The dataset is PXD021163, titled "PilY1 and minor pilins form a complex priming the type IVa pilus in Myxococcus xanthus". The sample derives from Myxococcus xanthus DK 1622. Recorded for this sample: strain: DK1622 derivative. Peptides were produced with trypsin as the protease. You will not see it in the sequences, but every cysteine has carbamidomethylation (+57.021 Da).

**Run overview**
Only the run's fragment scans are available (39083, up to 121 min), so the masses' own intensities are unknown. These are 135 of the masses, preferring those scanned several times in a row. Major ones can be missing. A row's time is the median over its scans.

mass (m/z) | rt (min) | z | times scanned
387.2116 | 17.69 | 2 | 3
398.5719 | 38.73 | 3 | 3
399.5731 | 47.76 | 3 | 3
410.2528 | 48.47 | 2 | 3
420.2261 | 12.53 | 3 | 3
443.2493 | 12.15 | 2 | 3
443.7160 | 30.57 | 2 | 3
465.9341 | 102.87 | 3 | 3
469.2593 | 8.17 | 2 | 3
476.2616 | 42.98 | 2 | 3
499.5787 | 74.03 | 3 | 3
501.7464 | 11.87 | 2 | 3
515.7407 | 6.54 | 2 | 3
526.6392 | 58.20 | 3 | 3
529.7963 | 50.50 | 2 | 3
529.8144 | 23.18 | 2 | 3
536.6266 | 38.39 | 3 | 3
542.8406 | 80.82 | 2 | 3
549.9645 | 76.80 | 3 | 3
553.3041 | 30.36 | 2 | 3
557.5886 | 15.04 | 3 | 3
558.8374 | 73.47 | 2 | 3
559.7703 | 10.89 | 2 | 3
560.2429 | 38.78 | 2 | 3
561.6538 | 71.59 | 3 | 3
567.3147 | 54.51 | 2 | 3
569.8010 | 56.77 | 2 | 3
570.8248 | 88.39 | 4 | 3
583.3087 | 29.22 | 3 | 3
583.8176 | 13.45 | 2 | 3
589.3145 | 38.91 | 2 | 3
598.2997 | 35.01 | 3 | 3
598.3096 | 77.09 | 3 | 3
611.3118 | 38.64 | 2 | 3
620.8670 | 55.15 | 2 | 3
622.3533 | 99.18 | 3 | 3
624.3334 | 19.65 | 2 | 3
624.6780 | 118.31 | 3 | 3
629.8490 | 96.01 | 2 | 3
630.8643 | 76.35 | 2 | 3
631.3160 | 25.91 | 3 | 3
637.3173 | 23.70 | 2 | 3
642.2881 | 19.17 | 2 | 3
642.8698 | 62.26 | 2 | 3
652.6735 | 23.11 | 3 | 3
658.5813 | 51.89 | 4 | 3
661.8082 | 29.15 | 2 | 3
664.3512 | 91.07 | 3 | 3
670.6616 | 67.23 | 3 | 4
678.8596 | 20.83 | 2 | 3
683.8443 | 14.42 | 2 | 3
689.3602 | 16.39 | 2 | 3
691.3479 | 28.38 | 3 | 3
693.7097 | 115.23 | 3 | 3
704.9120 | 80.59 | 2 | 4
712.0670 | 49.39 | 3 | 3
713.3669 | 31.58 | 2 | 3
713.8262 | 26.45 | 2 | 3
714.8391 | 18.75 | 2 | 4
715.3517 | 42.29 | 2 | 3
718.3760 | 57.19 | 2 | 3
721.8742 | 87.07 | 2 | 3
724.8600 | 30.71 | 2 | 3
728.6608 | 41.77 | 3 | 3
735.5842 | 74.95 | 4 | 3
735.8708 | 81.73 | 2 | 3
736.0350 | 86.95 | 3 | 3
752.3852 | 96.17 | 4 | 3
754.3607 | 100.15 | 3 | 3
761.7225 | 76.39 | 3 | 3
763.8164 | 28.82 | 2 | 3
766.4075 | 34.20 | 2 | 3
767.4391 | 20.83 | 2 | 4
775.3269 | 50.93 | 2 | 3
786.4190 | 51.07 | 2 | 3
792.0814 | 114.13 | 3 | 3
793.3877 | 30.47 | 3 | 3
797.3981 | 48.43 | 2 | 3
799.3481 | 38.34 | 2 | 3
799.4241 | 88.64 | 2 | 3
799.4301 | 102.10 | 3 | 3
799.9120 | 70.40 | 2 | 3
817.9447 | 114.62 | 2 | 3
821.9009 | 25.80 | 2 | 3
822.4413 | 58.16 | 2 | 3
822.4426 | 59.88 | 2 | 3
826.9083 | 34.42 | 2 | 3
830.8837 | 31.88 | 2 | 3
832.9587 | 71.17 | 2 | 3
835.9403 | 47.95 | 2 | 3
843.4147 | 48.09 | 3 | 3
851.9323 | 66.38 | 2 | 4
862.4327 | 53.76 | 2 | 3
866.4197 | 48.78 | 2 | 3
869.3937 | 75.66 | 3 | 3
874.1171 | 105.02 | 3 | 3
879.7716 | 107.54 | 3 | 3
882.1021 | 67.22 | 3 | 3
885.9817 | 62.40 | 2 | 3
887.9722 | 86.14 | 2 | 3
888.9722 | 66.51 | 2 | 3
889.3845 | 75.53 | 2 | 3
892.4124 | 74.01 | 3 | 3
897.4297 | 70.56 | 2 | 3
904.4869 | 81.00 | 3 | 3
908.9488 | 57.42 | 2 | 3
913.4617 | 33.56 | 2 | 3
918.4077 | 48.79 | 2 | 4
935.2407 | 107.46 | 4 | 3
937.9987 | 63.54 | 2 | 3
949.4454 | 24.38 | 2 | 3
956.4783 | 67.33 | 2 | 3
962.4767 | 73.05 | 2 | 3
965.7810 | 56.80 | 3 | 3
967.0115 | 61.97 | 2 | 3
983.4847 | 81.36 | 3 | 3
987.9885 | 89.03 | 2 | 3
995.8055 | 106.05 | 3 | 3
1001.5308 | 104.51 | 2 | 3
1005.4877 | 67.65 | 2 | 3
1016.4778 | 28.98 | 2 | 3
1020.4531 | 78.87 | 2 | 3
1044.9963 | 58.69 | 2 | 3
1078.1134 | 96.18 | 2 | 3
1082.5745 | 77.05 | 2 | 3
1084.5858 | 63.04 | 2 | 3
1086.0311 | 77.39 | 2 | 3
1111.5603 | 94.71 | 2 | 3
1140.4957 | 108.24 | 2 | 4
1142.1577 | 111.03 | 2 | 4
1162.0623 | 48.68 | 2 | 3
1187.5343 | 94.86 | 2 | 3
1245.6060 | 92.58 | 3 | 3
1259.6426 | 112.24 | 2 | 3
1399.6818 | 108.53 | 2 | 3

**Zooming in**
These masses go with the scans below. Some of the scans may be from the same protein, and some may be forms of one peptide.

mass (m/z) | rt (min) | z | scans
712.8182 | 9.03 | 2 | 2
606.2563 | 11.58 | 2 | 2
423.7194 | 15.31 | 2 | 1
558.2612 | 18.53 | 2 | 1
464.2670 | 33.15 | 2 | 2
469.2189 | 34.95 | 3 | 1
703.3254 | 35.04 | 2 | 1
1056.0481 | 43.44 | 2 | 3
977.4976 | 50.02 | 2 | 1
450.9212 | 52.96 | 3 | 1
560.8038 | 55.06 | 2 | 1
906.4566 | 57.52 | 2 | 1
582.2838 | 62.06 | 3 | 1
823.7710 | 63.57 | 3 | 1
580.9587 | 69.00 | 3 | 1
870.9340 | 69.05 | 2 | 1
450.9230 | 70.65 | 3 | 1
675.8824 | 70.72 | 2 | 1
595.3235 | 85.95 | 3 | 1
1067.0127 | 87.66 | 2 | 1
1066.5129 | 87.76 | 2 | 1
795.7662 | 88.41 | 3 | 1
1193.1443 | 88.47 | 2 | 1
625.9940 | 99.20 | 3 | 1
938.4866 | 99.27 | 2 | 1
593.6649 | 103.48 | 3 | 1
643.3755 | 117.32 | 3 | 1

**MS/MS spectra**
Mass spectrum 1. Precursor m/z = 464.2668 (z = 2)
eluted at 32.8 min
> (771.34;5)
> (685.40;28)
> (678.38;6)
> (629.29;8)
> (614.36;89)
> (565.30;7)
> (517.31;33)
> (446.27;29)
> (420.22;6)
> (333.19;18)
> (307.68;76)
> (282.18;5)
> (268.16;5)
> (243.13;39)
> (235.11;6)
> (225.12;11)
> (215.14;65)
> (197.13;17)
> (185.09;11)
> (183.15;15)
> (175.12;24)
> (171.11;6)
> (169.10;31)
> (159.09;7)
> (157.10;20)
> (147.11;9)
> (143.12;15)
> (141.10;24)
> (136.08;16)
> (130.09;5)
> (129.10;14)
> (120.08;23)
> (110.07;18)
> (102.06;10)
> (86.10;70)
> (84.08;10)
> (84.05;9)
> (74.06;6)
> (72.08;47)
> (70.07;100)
Annotation: y1 (175.12), y3 (333.19), y4 (446.27), y5 (517.31), y6 (614.36), y6^2+ (307.68), y7 (685.40), b2 (243.13), b2-H2O (225.12), a1 (102.06), a2 (215.14), AP-CO internal (141.10), AP internal (169.10), LAP internal (282.18), imm. P (70.07), imm. E-H2O (84.05), imm. L/I (86.10)
Potential peptides:
1. ELAPALSAR | 99%

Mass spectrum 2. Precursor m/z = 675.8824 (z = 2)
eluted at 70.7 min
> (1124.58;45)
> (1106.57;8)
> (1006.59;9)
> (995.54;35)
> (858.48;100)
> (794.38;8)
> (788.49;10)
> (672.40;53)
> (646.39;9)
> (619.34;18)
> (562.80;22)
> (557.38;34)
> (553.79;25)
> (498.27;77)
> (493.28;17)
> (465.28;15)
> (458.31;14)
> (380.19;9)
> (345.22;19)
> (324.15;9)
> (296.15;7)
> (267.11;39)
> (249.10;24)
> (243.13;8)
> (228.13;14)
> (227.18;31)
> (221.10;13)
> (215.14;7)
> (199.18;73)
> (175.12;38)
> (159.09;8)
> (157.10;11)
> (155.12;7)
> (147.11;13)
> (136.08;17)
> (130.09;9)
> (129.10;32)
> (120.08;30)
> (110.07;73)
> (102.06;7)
Annotation: y1 (175.12), y3 (345.22), y4 (458.31), y5 (557.38), y6 (672.40), y7 (858.48), y8 (995.54), y8^2+ (498.27), y9 (1124.58), y9^2+ (562.80), y10^2+ (619.34), b2 (227.18), b4 (493.28), y9-H2O (1106.57), y9-H2O^2+ (553.79), a2 (199.18), a4 (465.28), IE-CO internal (215.14), IE internal (243.13), EH-H2O internal (249.10), EH internal (267.11), HW-CO internal (296.15), HW internal (324.15), IEH internal (380.19), imm. E (102.06), imm. H (110.07), imm. W (159.09)
Potential peptides:
1. IIEHWDVLGLR | 99%

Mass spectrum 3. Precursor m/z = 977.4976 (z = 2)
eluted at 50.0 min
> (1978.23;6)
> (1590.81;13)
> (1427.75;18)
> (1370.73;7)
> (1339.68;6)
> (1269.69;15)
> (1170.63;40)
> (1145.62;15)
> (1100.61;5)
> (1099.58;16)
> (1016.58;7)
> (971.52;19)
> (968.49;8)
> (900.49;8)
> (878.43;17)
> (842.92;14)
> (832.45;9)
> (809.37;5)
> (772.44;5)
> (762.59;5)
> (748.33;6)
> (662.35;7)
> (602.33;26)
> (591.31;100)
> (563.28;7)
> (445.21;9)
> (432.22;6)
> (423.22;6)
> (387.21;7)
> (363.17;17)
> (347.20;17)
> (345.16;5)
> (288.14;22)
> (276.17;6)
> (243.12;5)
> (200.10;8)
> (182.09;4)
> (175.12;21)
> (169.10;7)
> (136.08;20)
Annotation: y1 (175.12), y2 (276.17), y3 (347.20), y5 (563.28), y6 (662.35), y8 (832.45), y10 (1016.58), y11 (1145.62), y16^2+ (842.92), y17^2+ (878.43), b8 (809.37), y4-NH3 (445.21), precursor-H2O^2+ (968.49)
Potential peptides:
1. VVAGQCGHEALAVVTDATR | 99%

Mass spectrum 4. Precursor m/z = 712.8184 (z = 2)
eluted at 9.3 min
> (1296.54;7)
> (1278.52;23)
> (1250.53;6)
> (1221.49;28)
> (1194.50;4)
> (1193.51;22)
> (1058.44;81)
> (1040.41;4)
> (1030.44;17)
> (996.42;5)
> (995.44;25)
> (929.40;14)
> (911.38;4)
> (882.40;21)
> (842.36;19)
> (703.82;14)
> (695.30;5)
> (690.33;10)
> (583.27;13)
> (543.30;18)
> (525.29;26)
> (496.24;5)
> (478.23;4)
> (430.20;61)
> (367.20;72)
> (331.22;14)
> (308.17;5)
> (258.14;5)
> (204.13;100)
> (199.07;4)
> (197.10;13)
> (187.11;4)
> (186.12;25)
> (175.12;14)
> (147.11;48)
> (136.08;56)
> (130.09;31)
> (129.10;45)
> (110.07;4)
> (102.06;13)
Annotation: y1 (147.11), y2 (204.13), y3 (367.20), y4 (496.24), y5 (583.27), b4 (430.20), b8 (842.36), b9 (929.40), b10 (1058.44), b11 (1221.49), b12 (1278.52), y1-H2O (129.10), y1-NH3 (130.09), y2-H2O (186.12), y2-NH3 (187.11), y4-H2O (478.23), b2-NH3 (197.10), b9-H2O (911.38), a10 (1030.44), a11 (1193.51), a12 (1250.53), precursor-H2O^2+ (703.82), imm. E (102.06), imm. Y (136.08)
Potential peptides:
1. GRTDGPEESEYGK | 99%

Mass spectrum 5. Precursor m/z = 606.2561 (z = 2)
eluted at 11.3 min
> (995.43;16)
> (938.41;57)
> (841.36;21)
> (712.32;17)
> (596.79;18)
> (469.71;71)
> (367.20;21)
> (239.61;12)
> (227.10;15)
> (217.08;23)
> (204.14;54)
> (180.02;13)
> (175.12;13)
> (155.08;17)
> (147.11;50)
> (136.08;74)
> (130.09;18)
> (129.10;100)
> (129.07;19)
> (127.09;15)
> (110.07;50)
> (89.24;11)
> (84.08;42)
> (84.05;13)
Against scan 4, this peptide measures about 213.12 Da lighter. Recurring here: that scan's y1, y2 and y3. Moved by the same mass: scan 4's b4 to 217.08 (b2 here).
Annotation: y1 (147.11), y2 (204.14), y3 (367.20), y6 (712.32), y7 (841.36), y8 (938.41), y8^2+ (469.71), y9 (995.43), b2 (217.08), y1-H2O (129.10), y1-NH3 (130.09), GP-CO internal (127.09), GP internal (155.08), PE internal (227.10), imm. E-H2O (84.05), imm. K-NH3 (84.08), imm. Y (136.08)
Potential peptides:
1. TDGPEESEYGK | 99%

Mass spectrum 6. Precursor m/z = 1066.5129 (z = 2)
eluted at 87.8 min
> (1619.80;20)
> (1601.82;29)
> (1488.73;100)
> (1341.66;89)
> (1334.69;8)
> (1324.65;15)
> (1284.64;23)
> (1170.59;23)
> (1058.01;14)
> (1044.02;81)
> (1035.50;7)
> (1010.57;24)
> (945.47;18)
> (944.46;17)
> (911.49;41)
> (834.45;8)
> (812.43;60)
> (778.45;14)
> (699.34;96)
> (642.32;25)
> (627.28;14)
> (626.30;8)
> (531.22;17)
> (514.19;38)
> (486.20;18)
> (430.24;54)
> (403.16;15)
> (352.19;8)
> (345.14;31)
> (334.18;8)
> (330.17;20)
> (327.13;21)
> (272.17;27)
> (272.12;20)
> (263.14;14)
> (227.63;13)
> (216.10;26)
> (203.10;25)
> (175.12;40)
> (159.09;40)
Annotation: y1 (175.12), y2 (272.17), y4 (430.24), y6 (642.32), y7 (699.34), y8 (812.43), y9 (911.49), y10 (1010.57), y11 (1170.59), y12 (1284.64), y13 (1341.66), y14 (1488.73), y15 (1601.82), b2 (216.10), b3 (345.14), b4 (531.22), b3-H2O (327.13), b4-NH3 (514.19), b5-H2O (626.30), b5-NH3 (627.28), precursor-NH3^2+ (1058.01), SEW internal (403.16), imm. W (159.09)
Potential peptides:
1. QSEWLFGNCVVLGPDGTPR | 99%

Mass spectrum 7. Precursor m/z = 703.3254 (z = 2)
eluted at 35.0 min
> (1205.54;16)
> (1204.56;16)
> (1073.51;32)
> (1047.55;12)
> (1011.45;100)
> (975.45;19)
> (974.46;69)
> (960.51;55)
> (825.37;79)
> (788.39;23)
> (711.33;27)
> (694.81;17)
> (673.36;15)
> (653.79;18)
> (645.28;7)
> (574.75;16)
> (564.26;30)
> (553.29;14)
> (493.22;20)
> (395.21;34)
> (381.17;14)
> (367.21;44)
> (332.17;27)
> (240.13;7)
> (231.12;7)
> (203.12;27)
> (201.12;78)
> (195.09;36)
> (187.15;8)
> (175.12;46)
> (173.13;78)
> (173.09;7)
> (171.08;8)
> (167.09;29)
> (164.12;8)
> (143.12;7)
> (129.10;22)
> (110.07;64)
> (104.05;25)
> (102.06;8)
Annotation: y1 (175.12), y4 (493.22), y5 (564.26), y6 (711.33), y7 (825.37), y8 (1011.45), y9^2+ (574.75), y10 (1205.54), y11^2+ (653.79), b2 (201.12), b4 (395.21), y11-NH3^2+ (645.28), b3-H2O (240.13), a2 (173.13), a4 (367.21), precursor-NH3^2+ (694.81), GH-CO internal (167.09), AT internal (173.09), GH internal (195.09), GHW internal (381.17), imm. H (110.07)
Potential peptides:
1. VTGHWNFATGCR | 99%
Looks chimeric with: TVMVGEDAEQVAR (2+, m/z 702.84): b3 (332.17), y6 (673.36), y7 (788.39), y9 (974.46)

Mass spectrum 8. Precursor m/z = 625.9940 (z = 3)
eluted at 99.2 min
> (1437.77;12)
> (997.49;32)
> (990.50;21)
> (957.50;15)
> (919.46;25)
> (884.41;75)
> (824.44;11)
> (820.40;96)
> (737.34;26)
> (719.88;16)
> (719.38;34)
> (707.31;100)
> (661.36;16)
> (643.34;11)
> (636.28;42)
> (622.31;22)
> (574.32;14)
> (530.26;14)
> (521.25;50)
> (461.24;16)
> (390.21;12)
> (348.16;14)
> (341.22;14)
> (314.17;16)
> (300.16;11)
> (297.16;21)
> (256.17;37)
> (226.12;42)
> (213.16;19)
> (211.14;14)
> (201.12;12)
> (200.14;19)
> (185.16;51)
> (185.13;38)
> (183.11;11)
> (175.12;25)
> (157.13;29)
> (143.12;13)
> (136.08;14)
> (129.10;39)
Annotation: y1 (175.12), y3 (390.21), y4 (521.25), y5 (636.28), y6 (707.31), y7 (820.40), y8 (919.46), y9 (990.50), b2 (185.13), b3 (314.17), b4 (461.24), b5 (574.32), b6 (661.36), b9 (957.50), b6-H2O (643.34), a2 (157.13), LS-H2O internal (183.11), VI-CO internal (185.16), LS internal (201.12), VI internal (213.16), PQ internal (226.12), PQA internal (297.16), IAD internal (300.16), AEF internal (348.16)
Potential peptides:
1. IAEFLSPQAVIADMQSR | 99%

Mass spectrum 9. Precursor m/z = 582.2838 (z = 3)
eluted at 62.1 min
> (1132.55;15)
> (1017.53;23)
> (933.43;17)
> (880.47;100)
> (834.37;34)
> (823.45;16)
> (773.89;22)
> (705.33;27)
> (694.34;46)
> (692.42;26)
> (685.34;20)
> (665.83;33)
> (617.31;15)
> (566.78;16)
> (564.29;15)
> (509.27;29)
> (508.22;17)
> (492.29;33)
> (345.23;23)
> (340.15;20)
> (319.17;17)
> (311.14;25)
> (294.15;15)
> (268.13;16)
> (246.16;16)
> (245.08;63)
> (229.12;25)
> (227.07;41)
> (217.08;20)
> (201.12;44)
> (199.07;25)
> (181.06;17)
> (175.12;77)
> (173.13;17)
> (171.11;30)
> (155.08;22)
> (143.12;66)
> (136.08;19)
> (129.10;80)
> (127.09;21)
Annotation: y1 (175.12), y2 (246.16), y3 (345.23), y4 (492.29), y7 (823.45), y8 (880.47), y9 (1017.53), y9^2+ (509.27), y10 (1132.55), y10^2+ (566.78), y11^2+ (617.31), y12^2+ (665.83), y13^2+ (694.34), b2 (245.08), y13-H2O^2+ (685.34), b2-H2O (227.07), b3-H2O (340.15), a2 (217.08), GP-CO internal (127.09), LG-CO internal (143.12), GP internal (155.08), LG internal (171.11), SL-CO internal (173.13), SL internal (201.12), DL internal (229.12), PTN[Deamidated]HG internal (508.22)
Potential peptides:
1. EDLGPTN[Deamidated]HGMSLFVAR | 99%

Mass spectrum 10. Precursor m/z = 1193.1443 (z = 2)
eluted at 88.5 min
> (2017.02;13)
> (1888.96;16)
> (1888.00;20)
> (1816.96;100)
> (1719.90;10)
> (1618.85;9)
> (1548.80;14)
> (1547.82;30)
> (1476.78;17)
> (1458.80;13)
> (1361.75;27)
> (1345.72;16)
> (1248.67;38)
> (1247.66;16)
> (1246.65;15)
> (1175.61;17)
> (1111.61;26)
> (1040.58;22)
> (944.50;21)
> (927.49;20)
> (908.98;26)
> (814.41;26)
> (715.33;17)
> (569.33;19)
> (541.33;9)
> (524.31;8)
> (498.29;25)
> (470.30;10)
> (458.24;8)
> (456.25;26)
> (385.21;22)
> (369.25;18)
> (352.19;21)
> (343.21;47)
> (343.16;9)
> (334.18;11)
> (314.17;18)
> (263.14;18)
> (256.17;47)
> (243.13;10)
Annotation: y3 (343.21), y4 (458.24), y6 (715.33), y7 (814.41), y8 (927.49), y9 (1040.58), y10 (1111.61), y11 (1248.67), y12 (1361.75), y13 (1476.78), y14 (1547.82), y15 (1618.85), y16 (1719.90), y17 (1816.96), y17^2+ (908.98), y18 (1888.00), y18^2+ (944.50), y19 (2017.02), b3 (256.17), b4 (369.25), b5 (498.29), b6 (569.33), b14 (1345.72), b15 (1458.80), a5 (470.30), a6 (541.33), LE internal (243.13), LEA internal (314.17)
Potential peptides:
1. AAILEAPTAADIHALIVQEDARP | 99%

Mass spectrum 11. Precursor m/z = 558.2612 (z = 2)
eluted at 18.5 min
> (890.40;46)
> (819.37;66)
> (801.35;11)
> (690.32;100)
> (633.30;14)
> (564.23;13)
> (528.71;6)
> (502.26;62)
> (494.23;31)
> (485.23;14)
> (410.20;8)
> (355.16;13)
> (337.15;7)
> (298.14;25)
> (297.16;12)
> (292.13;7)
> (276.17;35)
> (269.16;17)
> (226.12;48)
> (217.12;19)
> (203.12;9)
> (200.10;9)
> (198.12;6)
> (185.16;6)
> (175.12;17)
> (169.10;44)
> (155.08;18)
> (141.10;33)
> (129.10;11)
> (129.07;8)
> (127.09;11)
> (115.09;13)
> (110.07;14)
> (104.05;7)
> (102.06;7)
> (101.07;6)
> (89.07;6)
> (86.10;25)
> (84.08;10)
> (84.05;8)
Annotation: y1 (175.12), y2 (276.17), y4 (502.26), y5 (633.30), y6 (690.32), y7 (819.37), y8 (890.40), y9^2+ (494.23), b2 (129.07), b3 (226.12), b4 (297.16), y4-NH3 (485.23), y6-NH3^2+ (337.15), y7-H2O (801.35), a2 (101.07), a3 (198.12), a4 (269.16), GP-CO internal (127.09), PA-CO internal (141.10), GP internal (155.08), PA internal (169.10), PAE internal (298.14), GPAE internal (355.16), imm. E-H2O (84.05), imm. E (102.06), imm. M (104.05)
Potential peptides:
1. AGPAEGMPETR | 99%

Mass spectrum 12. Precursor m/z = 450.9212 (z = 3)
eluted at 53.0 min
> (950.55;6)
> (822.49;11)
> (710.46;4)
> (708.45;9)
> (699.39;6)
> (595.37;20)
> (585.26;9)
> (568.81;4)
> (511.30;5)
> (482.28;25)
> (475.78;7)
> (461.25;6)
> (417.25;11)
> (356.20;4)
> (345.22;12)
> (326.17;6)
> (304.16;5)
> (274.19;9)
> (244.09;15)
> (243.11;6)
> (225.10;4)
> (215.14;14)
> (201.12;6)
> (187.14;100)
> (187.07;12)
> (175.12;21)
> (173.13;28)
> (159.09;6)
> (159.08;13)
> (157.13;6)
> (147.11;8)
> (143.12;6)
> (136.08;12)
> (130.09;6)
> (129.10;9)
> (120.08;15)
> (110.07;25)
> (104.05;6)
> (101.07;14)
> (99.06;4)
Annotation: y1 (175.12), y2 (274.19), y3 (345.22), y4 (482.28), y5 (595.37), y6 (708.45), y7 (822.49), y9 (950.55), y9^2+ (475.78), y10^2+ (511.30), y11^2+ (568.81), b2 (215.14), a2 (187.14), DA-CO internal (159.08), DA internal (187.07), GAN internal (243.11), DAG internal (244.09), imm. H (110.07)
Potential peptides:
1. TLDAGANLLHAVR | 99%

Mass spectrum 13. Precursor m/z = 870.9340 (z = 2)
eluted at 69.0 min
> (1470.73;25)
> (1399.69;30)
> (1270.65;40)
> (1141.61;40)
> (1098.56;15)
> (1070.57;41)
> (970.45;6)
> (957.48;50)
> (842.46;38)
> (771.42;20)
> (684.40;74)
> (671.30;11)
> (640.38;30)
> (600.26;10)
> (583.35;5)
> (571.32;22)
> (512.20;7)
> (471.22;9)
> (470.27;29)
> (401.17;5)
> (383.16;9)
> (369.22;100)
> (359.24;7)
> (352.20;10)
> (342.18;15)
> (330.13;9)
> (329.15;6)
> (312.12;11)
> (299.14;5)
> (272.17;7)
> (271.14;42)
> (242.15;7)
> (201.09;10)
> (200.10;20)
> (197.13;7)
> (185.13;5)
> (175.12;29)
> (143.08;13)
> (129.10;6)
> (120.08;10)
Annotation: y1 (175.12), y2 (272.17), y3 (369.22), y4 (470.27), y6 (640.38), y7 (771.42), y8 (842.46), y9 (957.48), y10 (1070.57), y11 (1141.61), y12 (1270.65), y13 (1399.69), y14 (1470.73), b2 (143.08), b3 (271.14), b4 (342.18), b5 (471.22), b6 (600.26), b7 (671.30), b10 (970.45), y3-NH3 (352.20), AL internal (185.13), AQ internal (200.10), AE internal (201.09), AEE-H2O internal (312.12), QAE internal (329.15), AEE internal (330.13), AEEA internal (401.17)
Potential peptides:
1. AAQAEEALDAMGLTPPR | 99%

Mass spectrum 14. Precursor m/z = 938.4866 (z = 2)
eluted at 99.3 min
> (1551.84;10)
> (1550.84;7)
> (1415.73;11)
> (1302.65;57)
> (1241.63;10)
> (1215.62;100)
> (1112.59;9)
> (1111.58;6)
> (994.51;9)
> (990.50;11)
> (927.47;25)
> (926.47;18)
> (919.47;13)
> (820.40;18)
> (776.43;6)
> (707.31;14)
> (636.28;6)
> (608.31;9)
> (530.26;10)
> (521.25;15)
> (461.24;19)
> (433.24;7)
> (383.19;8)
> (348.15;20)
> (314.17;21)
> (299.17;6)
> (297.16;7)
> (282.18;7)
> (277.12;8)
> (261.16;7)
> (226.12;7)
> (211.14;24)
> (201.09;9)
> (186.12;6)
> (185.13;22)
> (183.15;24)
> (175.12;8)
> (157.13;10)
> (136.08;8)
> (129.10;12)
The same neutral mass as scan 8, at another charge and at about the same time. Shared peaks include scan 8's b4, y1, y4, y5, y6, y7, y8 and y9.
Annotation: y1 (175.12), y4 (521.25), y5 (636.28), y6 (707.31), y7 (820.40), y8 (919.47), y9 (990.50), y11 (1215.62), y11^2+ (608.31), y12 (1302.65), y13 (1415.73), b2 (185.13), b3 (314.17), b4 (461.24), a2 (157.13), a4 (433.24), AE internal (201.09), PQ internal (226.12), FL internal (261.16), EF internal (277.12), PQA internal (297.16), QAV internal (299.17), AEF internal (348.15)
Potential peptides:
1. IAEFLSPQAVIADMQSR | 99%

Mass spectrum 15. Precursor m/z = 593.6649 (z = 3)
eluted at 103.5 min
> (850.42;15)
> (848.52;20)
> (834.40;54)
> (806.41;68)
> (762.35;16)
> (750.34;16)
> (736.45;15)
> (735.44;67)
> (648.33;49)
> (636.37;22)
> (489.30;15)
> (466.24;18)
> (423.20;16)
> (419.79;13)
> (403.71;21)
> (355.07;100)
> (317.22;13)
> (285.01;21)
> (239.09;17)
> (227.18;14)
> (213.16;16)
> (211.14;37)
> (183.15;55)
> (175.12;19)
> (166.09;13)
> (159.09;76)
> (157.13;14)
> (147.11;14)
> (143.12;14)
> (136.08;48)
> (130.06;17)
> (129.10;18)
Annotation: y1 (147.11), y3 (317.22), y5 (489.30), y6 (636.37), y7 (735.44), y8 (848.52), b5 (648.33), b6 (834.40), y1-H2O (129.10), a6 (806.41), imm. W (159.09)
Potential peptides:
1. FRTWGWPLVFTAGLK | 99%

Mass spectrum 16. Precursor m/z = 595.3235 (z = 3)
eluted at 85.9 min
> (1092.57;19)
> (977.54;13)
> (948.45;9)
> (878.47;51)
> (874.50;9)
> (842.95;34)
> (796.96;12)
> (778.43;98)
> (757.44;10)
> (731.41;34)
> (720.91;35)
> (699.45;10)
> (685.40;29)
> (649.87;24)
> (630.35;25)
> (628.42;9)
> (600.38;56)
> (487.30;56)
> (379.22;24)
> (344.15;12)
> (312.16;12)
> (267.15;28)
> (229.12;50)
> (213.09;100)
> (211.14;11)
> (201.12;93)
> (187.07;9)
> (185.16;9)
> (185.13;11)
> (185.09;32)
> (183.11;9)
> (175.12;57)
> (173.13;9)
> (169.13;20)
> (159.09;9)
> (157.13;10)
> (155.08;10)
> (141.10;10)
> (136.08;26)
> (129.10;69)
Annotation: y1 (175.12), y6 (757.44), y6^2+ (379.22), y11^2+ (649.87), y12^2+ (685.40), y13^2+ (720.91), y14^2+ (778.43), y15^2+ (842.95), b2 (229.12), b3 (344.15), a2 (201.12), DA internal (187.07)
Potential peptides:
1. VEDAATVILDSIERPR | 90%

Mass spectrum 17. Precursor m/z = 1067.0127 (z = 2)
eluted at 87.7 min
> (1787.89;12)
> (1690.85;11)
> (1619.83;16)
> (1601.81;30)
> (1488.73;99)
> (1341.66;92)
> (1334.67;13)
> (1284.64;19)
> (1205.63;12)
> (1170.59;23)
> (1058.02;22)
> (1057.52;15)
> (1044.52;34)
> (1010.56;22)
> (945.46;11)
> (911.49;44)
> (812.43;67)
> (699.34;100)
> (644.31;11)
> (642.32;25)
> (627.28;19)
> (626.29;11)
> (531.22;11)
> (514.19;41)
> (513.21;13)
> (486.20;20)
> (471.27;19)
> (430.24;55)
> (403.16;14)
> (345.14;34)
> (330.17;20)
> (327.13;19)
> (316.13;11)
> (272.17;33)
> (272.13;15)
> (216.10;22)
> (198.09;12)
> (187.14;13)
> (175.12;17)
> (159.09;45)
Annotation: y1 (175.12), y2 (272.17), y4 (430.24), y6 (642.32), y7 (699.34), y8 (812.43), y9 (911.49), y10 (1010.56), y11 (1170.59), y12 (1284.64), y13 (1341.66), y14 (1488.73), y15 (1601.81), y16 (1787.89), b2 (216.10), b3 (345.14), b4 (531.22), b5 (644.31), b2-H2O (198.09), b3-H2O (327.13), b4-H2O (513.21), b4-NH3 (514.19), b5-H2O (626.29), b5-NH3 (627.28), EW internal (316.13), SEW internal (403.16), imm. W (159.09)
Potential peptides:
1. QSEWLFGNCVVLGPDGTPR selected as M+1 | 99%

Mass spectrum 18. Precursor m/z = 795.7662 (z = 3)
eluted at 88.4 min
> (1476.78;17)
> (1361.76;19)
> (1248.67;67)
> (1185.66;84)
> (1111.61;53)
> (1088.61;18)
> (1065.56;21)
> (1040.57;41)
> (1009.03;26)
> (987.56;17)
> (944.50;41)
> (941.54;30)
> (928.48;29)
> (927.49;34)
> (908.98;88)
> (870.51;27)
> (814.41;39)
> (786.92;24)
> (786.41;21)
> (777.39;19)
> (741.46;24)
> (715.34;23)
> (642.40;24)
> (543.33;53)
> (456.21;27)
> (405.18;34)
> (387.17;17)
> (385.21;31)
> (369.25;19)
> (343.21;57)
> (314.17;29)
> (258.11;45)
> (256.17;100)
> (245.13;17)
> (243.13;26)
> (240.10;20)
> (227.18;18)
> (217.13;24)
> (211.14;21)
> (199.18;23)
The same neutral mass as scan 10, at another charge and at about the same time. Shared peaks include scan 10's y8, y9, y10, y11, y12, y13, y17^2+ and y18^2+.
Annotation: y3 (343.21), y6 (715.34), y7 (814.41), y8 (927.49), y9 (1040.57), y10 (1111.61), y11 (1248.67), y12 (1361.76), y13 (1476.78), y17^2+ (908.98), y18^2+ (944.50), y19^2+ (1009.03), y20^2+ (1065.56), b3 (256.17), b4 (369.25), IL-CO internal (199.18), IL internal (227.18), QE-H2O internal (240.10), LE internal (243.13), QE internal (258.11), LEA internal (314.17), PTAAD internal (456.21)
Potential peptides:
1. AAILEAPTAADIHALIVQEDARP | 99%

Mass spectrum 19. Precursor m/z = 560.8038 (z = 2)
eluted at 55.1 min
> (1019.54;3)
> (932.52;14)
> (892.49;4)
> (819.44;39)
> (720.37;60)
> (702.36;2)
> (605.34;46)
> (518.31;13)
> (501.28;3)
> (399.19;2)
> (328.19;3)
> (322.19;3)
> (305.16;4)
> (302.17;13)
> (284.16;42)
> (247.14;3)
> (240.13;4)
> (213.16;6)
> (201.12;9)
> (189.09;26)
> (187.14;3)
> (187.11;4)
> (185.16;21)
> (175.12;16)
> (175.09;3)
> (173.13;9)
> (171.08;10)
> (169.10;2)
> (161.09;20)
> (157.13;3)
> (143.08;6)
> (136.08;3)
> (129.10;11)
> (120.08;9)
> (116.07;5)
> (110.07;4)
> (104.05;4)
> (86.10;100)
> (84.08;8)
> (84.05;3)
Annotation: y1 (175.12), y2 (322.19), y4 (518.31), y5 (605.34), y6 (720.37), y7 (819.44), y8 (932.52), b2 (189.09), b3 (302.17), y2-NH3 (305.16), y4-NH3 (501.28), y6-H2O (702.36), b2-H2O (171.08), b3-H2O (284.16), a2 (161.09), SL-CO internal (173.13), LV-CO internal (185.16), SL internal (201.12), LV internal (213.16), VF internal (247.14), LVD internal (328.19), VDSP internal (399.19), imm. L/I (86.10), imm. F (120.08)
Potential peptides:
1. TSLVDSPVFR | 99%

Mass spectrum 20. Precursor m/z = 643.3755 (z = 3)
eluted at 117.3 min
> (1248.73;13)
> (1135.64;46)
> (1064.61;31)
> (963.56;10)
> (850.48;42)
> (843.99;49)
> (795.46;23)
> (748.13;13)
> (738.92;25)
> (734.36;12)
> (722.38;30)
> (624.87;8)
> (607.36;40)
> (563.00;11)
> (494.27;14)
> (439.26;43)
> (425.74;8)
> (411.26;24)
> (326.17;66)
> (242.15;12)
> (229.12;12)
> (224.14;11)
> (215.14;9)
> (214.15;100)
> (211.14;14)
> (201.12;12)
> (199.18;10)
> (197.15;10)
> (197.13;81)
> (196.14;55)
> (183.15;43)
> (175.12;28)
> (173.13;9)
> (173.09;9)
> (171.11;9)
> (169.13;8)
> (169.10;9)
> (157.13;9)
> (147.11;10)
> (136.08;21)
Annotation: y1 (175.12), y4 (494.27), y5 (607.36), y6 (722.38), y7 (850.48), y7^2+ (425.74), y8 (963.56), y9 (1064.61), y10 (1135.64), y11 (1248.73), y11^2+ (624.87), y13^2+ (738.92), y14^2+ (795.46), y15^2+ (843.99), y15^3+ (563.00), b2 (242.15), b2-H2O (224.14), a2 (214.15), IG internal (171.11), AT internal (173.09), LP-CO internal (183.15), TL-H2O internal (197.13), LD-CO internal (201.12), LP internal (211.14), TL internal (215.14), LD internal (229.12), PLD internal (326.17), LPLD internal (439.26), imm. Y (136.08)
Potential peptides:
1. QLPLDLIATLKDIGVYR | 90%

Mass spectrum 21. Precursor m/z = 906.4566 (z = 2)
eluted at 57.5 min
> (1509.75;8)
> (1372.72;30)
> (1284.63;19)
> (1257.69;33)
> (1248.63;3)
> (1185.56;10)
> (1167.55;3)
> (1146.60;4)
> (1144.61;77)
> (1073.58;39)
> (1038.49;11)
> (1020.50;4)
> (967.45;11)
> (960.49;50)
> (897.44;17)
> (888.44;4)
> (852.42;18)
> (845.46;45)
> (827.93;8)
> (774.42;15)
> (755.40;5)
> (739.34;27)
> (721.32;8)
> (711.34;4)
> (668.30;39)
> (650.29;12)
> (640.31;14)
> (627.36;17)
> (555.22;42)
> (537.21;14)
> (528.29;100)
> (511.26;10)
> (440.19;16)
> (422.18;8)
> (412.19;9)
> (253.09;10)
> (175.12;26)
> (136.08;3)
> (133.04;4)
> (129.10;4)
Annotation: y1 (175.12), y4 (528.29), y5 (627.36), y6 (774.42), y7 (845.46), y8 (960.49), y9 (1073.58), y10 (1144.61), y11 (1257.69), y12 (1372.72), y13^2+ (755.40), b5 (440.19), b6 (555.22), b7 (668.30), b8 (739.34), b9 (852.42), b10 (967.45), b11 (1038.49), b12 (1185.56), b13 (1284.63), y4-NH3 (511.26), b5-H2O (422.18), b6-H2O (537.21), b7-H2O (650.29), b8-H2O (721.32), b12-H2O (1167.55), a5 (412.19), a7 (640.31), a8 (711.34), HD internal (253.09)
Potential peptides:
1. GTGSHDIAIDAFVPQQR | 99%

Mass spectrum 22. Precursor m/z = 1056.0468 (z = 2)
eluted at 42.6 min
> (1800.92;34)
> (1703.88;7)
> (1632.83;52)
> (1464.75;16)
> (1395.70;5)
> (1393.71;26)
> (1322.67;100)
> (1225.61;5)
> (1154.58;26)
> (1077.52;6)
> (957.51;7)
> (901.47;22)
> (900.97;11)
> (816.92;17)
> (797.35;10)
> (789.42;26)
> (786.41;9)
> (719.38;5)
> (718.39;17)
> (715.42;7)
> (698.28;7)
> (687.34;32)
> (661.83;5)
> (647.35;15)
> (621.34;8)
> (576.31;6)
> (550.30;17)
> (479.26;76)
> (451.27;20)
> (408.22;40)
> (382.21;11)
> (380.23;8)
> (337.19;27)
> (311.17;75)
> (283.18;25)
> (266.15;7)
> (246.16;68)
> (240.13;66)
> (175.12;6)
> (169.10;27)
Annotation: no ion series assigned
Potential peptides: unidentified

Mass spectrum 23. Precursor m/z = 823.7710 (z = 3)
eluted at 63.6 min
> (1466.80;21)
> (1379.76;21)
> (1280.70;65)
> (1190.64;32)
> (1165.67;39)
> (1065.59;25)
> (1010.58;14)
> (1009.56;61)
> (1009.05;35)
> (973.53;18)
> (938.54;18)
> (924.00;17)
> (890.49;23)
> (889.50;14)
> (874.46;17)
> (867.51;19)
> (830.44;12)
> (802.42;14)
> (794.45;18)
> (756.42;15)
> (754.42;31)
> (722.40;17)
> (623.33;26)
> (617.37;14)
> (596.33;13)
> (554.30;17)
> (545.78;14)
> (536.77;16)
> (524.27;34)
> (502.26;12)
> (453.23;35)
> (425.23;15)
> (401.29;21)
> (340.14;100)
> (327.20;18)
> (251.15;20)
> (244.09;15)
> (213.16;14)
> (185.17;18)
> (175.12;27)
Annotation: no ion series assigned
Potential peptides: no confident match

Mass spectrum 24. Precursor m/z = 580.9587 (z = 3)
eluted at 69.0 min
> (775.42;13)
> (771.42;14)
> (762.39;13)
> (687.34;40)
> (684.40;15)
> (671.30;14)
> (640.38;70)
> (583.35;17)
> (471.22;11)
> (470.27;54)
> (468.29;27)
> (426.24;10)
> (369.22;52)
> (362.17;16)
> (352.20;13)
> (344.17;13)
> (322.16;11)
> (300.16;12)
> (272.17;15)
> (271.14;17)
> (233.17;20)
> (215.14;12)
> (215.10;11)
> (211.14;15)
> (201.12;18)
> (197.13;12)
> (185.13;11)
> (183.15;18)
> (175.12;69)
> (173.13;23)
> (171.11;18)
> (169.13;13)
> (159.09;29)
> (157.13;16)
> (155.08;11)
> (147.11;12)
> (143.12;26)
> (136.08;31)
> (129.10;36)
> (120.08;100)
The same neutral mass as scan 13, in a different charge state and at about the same time. Shared peaks include scan 13's b5, b7, y1, y2, y3, y4, y6 and y7.
Annotation: y1 (175.12), y2 (272.17), y3 (369.22), y4 (470.27), y5 (583.35), y6 (640.38), y7 (771.42), b3 (271.14), b5 (471.22), b7 (671.30), y3-NH3 (352.20), ALD internal (300.16)
Potential peptides:
1. AAQAEEALDAMGLTPPR | 99%

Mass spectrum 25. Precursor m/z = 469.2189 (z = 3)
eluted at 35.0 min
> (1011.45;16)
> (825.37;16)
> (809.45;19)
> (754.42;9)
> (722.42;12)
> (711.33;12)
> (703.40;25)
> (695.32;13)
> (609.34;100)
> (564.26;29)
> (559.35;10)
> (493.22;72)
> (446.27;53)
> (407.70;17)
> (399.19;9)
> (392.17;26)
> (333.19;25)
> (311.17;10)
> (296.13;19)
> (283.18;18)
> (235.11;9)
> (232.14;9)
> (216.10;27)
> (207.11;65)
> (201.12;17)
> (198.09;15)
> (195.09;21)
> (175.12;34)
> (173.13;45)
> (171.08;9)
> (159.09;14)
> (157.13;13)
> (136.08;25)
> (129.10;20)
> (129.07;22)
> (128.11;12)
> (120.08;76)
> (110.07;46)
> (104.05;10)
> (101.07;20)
Same neutral mass as scan 7, at another charge and at about the same time. The peaks in common include scan 7's b2, y1, y4, y5, y6, y7 and y8.
Annotation: y1 (175.12), y3 (392.17), y4 (493.22), y5 (564.26), y6 (711.33), y7 (825.37), y8 (1011.45), b2 (201.12), b6 (695.32), a2 (173.13), GH internal (195.09), TGH internal (296.13), imm. H (110.07), imm. F (120.08), imm. W (159.09)
Potential peptides:
1. VTGHWNFATGCR | 99%
Looks chimeric with: GASLYLTGR (2+, m/z 469.26): b2 (129.07), b3 (216.10), y2 (232.14), y3 (333.19), y4 (446.27), y5 (609.34), y6 (722.42), y7 (809.45)

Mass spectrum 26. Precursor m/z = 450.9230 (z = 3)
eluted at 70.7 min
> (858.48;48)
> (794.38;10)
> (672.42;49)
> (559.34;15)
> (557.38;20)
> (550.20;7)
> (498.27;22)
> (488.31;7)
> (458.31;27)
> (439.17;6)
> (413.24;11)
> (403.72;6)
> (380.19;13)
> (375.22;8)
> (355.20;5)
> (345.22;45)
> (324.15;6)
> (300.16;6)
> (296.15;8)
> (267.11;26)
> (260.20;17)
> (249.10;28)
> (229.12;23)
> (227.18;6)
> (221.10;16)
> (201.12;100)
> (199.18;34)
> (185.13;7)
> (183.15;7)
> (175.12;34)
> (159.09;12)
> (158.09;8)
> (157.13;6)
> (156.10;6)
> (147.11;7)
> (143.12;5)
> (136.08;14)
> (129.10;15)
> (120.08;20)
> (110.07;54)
Same neutral mass as scan 2, at another charge and at about the same time. Recurring here: that scan's b2, y1, y3, y4, y5, y7 and y8^2+.
Annotation: y1 (175.12), y3 (345.22), y4 (458.31), y5 (557.38), y7 (858.48), y8^2+ (498.27), b2 (227.18), b6 (794.38), y1-NH3 (158.09), a2 (199.18), EH-H2O internal (249.10), EH internal (267.11), HW-CO internal (296.15), HW internal (324.15), IEH internal (380.19), HWD internal (439.17), imm. H (110.07), imm. W (159.09)
Potential peptides:
1. IIEHWDVLGLR | 99%
Looks chimeric with: DILALDLK (2+, m/z 450.77): y1 (147.11), b2 (229.12), y2 (260.20), y3 (375.22), b4 (413.24), y4 (488.31), y5 (559.34)

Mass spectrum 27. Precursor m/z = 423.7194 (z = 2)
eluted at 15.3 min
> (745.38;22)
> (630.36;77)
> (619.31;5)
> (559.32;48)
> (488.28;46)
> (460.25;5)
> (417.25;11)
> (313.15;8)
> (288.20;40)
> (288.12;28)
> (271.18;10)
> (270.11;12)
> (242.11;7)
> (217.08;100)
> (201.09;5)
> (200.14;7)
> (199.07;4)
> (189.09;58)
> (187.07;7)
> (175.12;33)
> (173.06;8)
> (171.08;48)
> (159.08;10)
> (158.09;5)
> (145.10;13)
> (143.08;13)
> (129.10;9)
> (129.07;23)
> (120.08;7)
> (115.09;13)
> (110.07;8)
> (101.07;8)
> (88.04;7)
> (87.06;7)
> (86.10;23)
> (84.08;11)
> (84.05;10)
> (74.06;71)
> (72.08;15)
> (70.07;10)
Annotation: y1 (175.12), y2 (288.20), y3 (417.25), y4 (488.28), y5 (559.32), y6 (630.36), y7 (745.38), b2 (217.08), b3 (288.12), y1-NH3 (158.09), y2-NH3 (271.18), b2-H2O (199.07), b3-H2O (270.11), a1 (74.06), a2 (189.09), AA-CO internal (115.09), AA internal (143.08), DA-CO internal (159.08), DA internal (187.07), AE internal (201.09), imm. E-H2O (84.05), imm. L/I (86.10), imm. D (88.04)
Potential peptides:
1. TDAAAELR | 99%

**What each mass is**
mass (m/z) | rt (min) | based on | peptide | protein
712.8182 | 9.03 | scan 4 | GRTDGPEESEYGK | Outer membrane protein beta-barrel domain-containing protein (Q1D0J9)
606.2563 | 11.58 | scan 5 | TDGPEESEYGK | Outer membrane protein beta-barrel domain-containing protein (Q1D0J9)
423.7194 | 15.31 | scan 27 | TDAAAELR | non-specific serine/threonine protein kinase (Q1D2X1)
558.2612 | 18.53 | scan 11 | AGPAEGMPETR | Hydroxylase (Q1DDR2)
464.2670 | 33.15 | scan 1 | ELAPALSAR | Hydroxylase (Q1DDR2)
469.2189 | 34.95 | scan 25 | VTGHWNFATGCR | Hydroxylase (Q1DDR2)
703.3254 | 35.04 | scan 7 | VTGHWNFATGCR | Hydroxylase (Q1DDR2)
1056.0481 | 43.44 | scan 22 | unlabelled | -
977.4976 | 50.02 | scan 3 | VVAGQCGHEALAVVTDATR | Oxidoreductase, short chain dehydrogenase/reductase family (Q1D4P2)
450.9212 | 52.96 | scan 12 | TLDAGANLLHAVR | Hydroxylase (Q1DDR2)
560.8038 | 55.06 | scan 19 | TSLVDSPVFR | Hydroxylase (Q1DDR2)
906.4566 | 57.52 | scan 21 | GTGSHDIAIDAFVPQQR | Hydroxylase (Q1DDR2)
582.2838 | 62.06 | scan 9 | EDLGPTN[Deamidated]HGMSLFVAR | non-specific serine/threonine protein kinase (Q1D2X1)
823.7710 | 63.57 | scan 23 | unlabelled | -
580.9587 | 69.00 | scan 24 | AAQAEEALDAMGLTPPR | non-specific serine/threonine protein kinase (Q1D2X1)
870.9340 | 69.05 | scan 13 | AAQAEEALDAMGLTPPR | non-specific serine/threonine protein kinase (Q1D2X1)
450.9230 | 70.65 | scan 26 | IIEHWDVLGLR | Hydroxylase (Q1DDR2)
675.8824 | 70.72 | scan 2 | IIEHWDVLGLR | Hydroxylase (Q1DDR2)
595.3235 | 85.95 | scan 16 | VEDAATVILDSIERPR | Oxidoreductase, short chain dehydrogenase/reductase family (Q1D4P2)
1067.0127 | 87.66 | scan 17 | QSEWLFGNCVVLGPDGTPR selected as M+1 | Hydroxylase (Q1DDR2)
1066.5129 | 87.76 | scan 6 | QSEWLFGNCVVLGPDGTPR | Hydroxylase (Q1DDR2)
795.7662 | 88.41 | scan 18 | AAILEAPTAADIHALIVQEDARP | PTS system, IIA component (Q1DDE7)
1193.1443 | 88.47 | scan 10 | AAILEAPTAADIHALIVQEDARP | PTS system, IIA component (Q1DDE7)
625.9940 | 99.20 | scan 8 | IAEFLSPQAVIADMQSR | PTS system, IIA component (Q1DDE7)
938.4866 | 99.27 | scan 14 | IAEFLSPQAVIADMQSR | PTS system, IIA component (Q1DDE7)
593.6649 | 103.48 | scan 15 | FRTWGWPLVFTAGLK | Outer membrane protein beta-barrel domain-containing protein (Q1D0J9)
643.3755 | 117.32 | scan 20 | QLPLDLIATLKDIGVYR | Hydroxylase (Q1DDR2)

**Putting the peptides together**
- Scans 1, 2, 6, 7, 11, 12, 17, 19, 20, 21, 25 and 26: 9 peptides of Hydroxylase (MXAN_0950, Q1DDR2). These scans cover residues 2-23, 32-48, 132-173, 184-211 and 268-277 of its 389 residues.
- Scans 3 and 16: 2 peptides of Oxidoreductase, short chain dehydrogenase/reductase family (MXAN_4206, Q1D4P2). These scans cover residues 43-61 and 210-225 of its 253 residues.
- Scans 4, 5 and 15: 3 peptides of Outer membrane protein beta-barrel domain-containing protein (MXAN_5686, Q1D0J9). These scans cover residues 28-40 and 113-127 of its 188 residues.
- Scans 8, 10, 14 and 18: 2 peptides of PTS system, IIA component (MXAN_1066, Q1DDE7). These scans cover residues 3-19 and 131-153 of its 153 residues.
- Scans 9, 13, 24 and 27: 3 peptides of non-specific serine/threonine protein kinase (MXAN_4841, Q1D2X1). These scans cover residues 47-62, 365-372 and 375-391 of its 404 residues.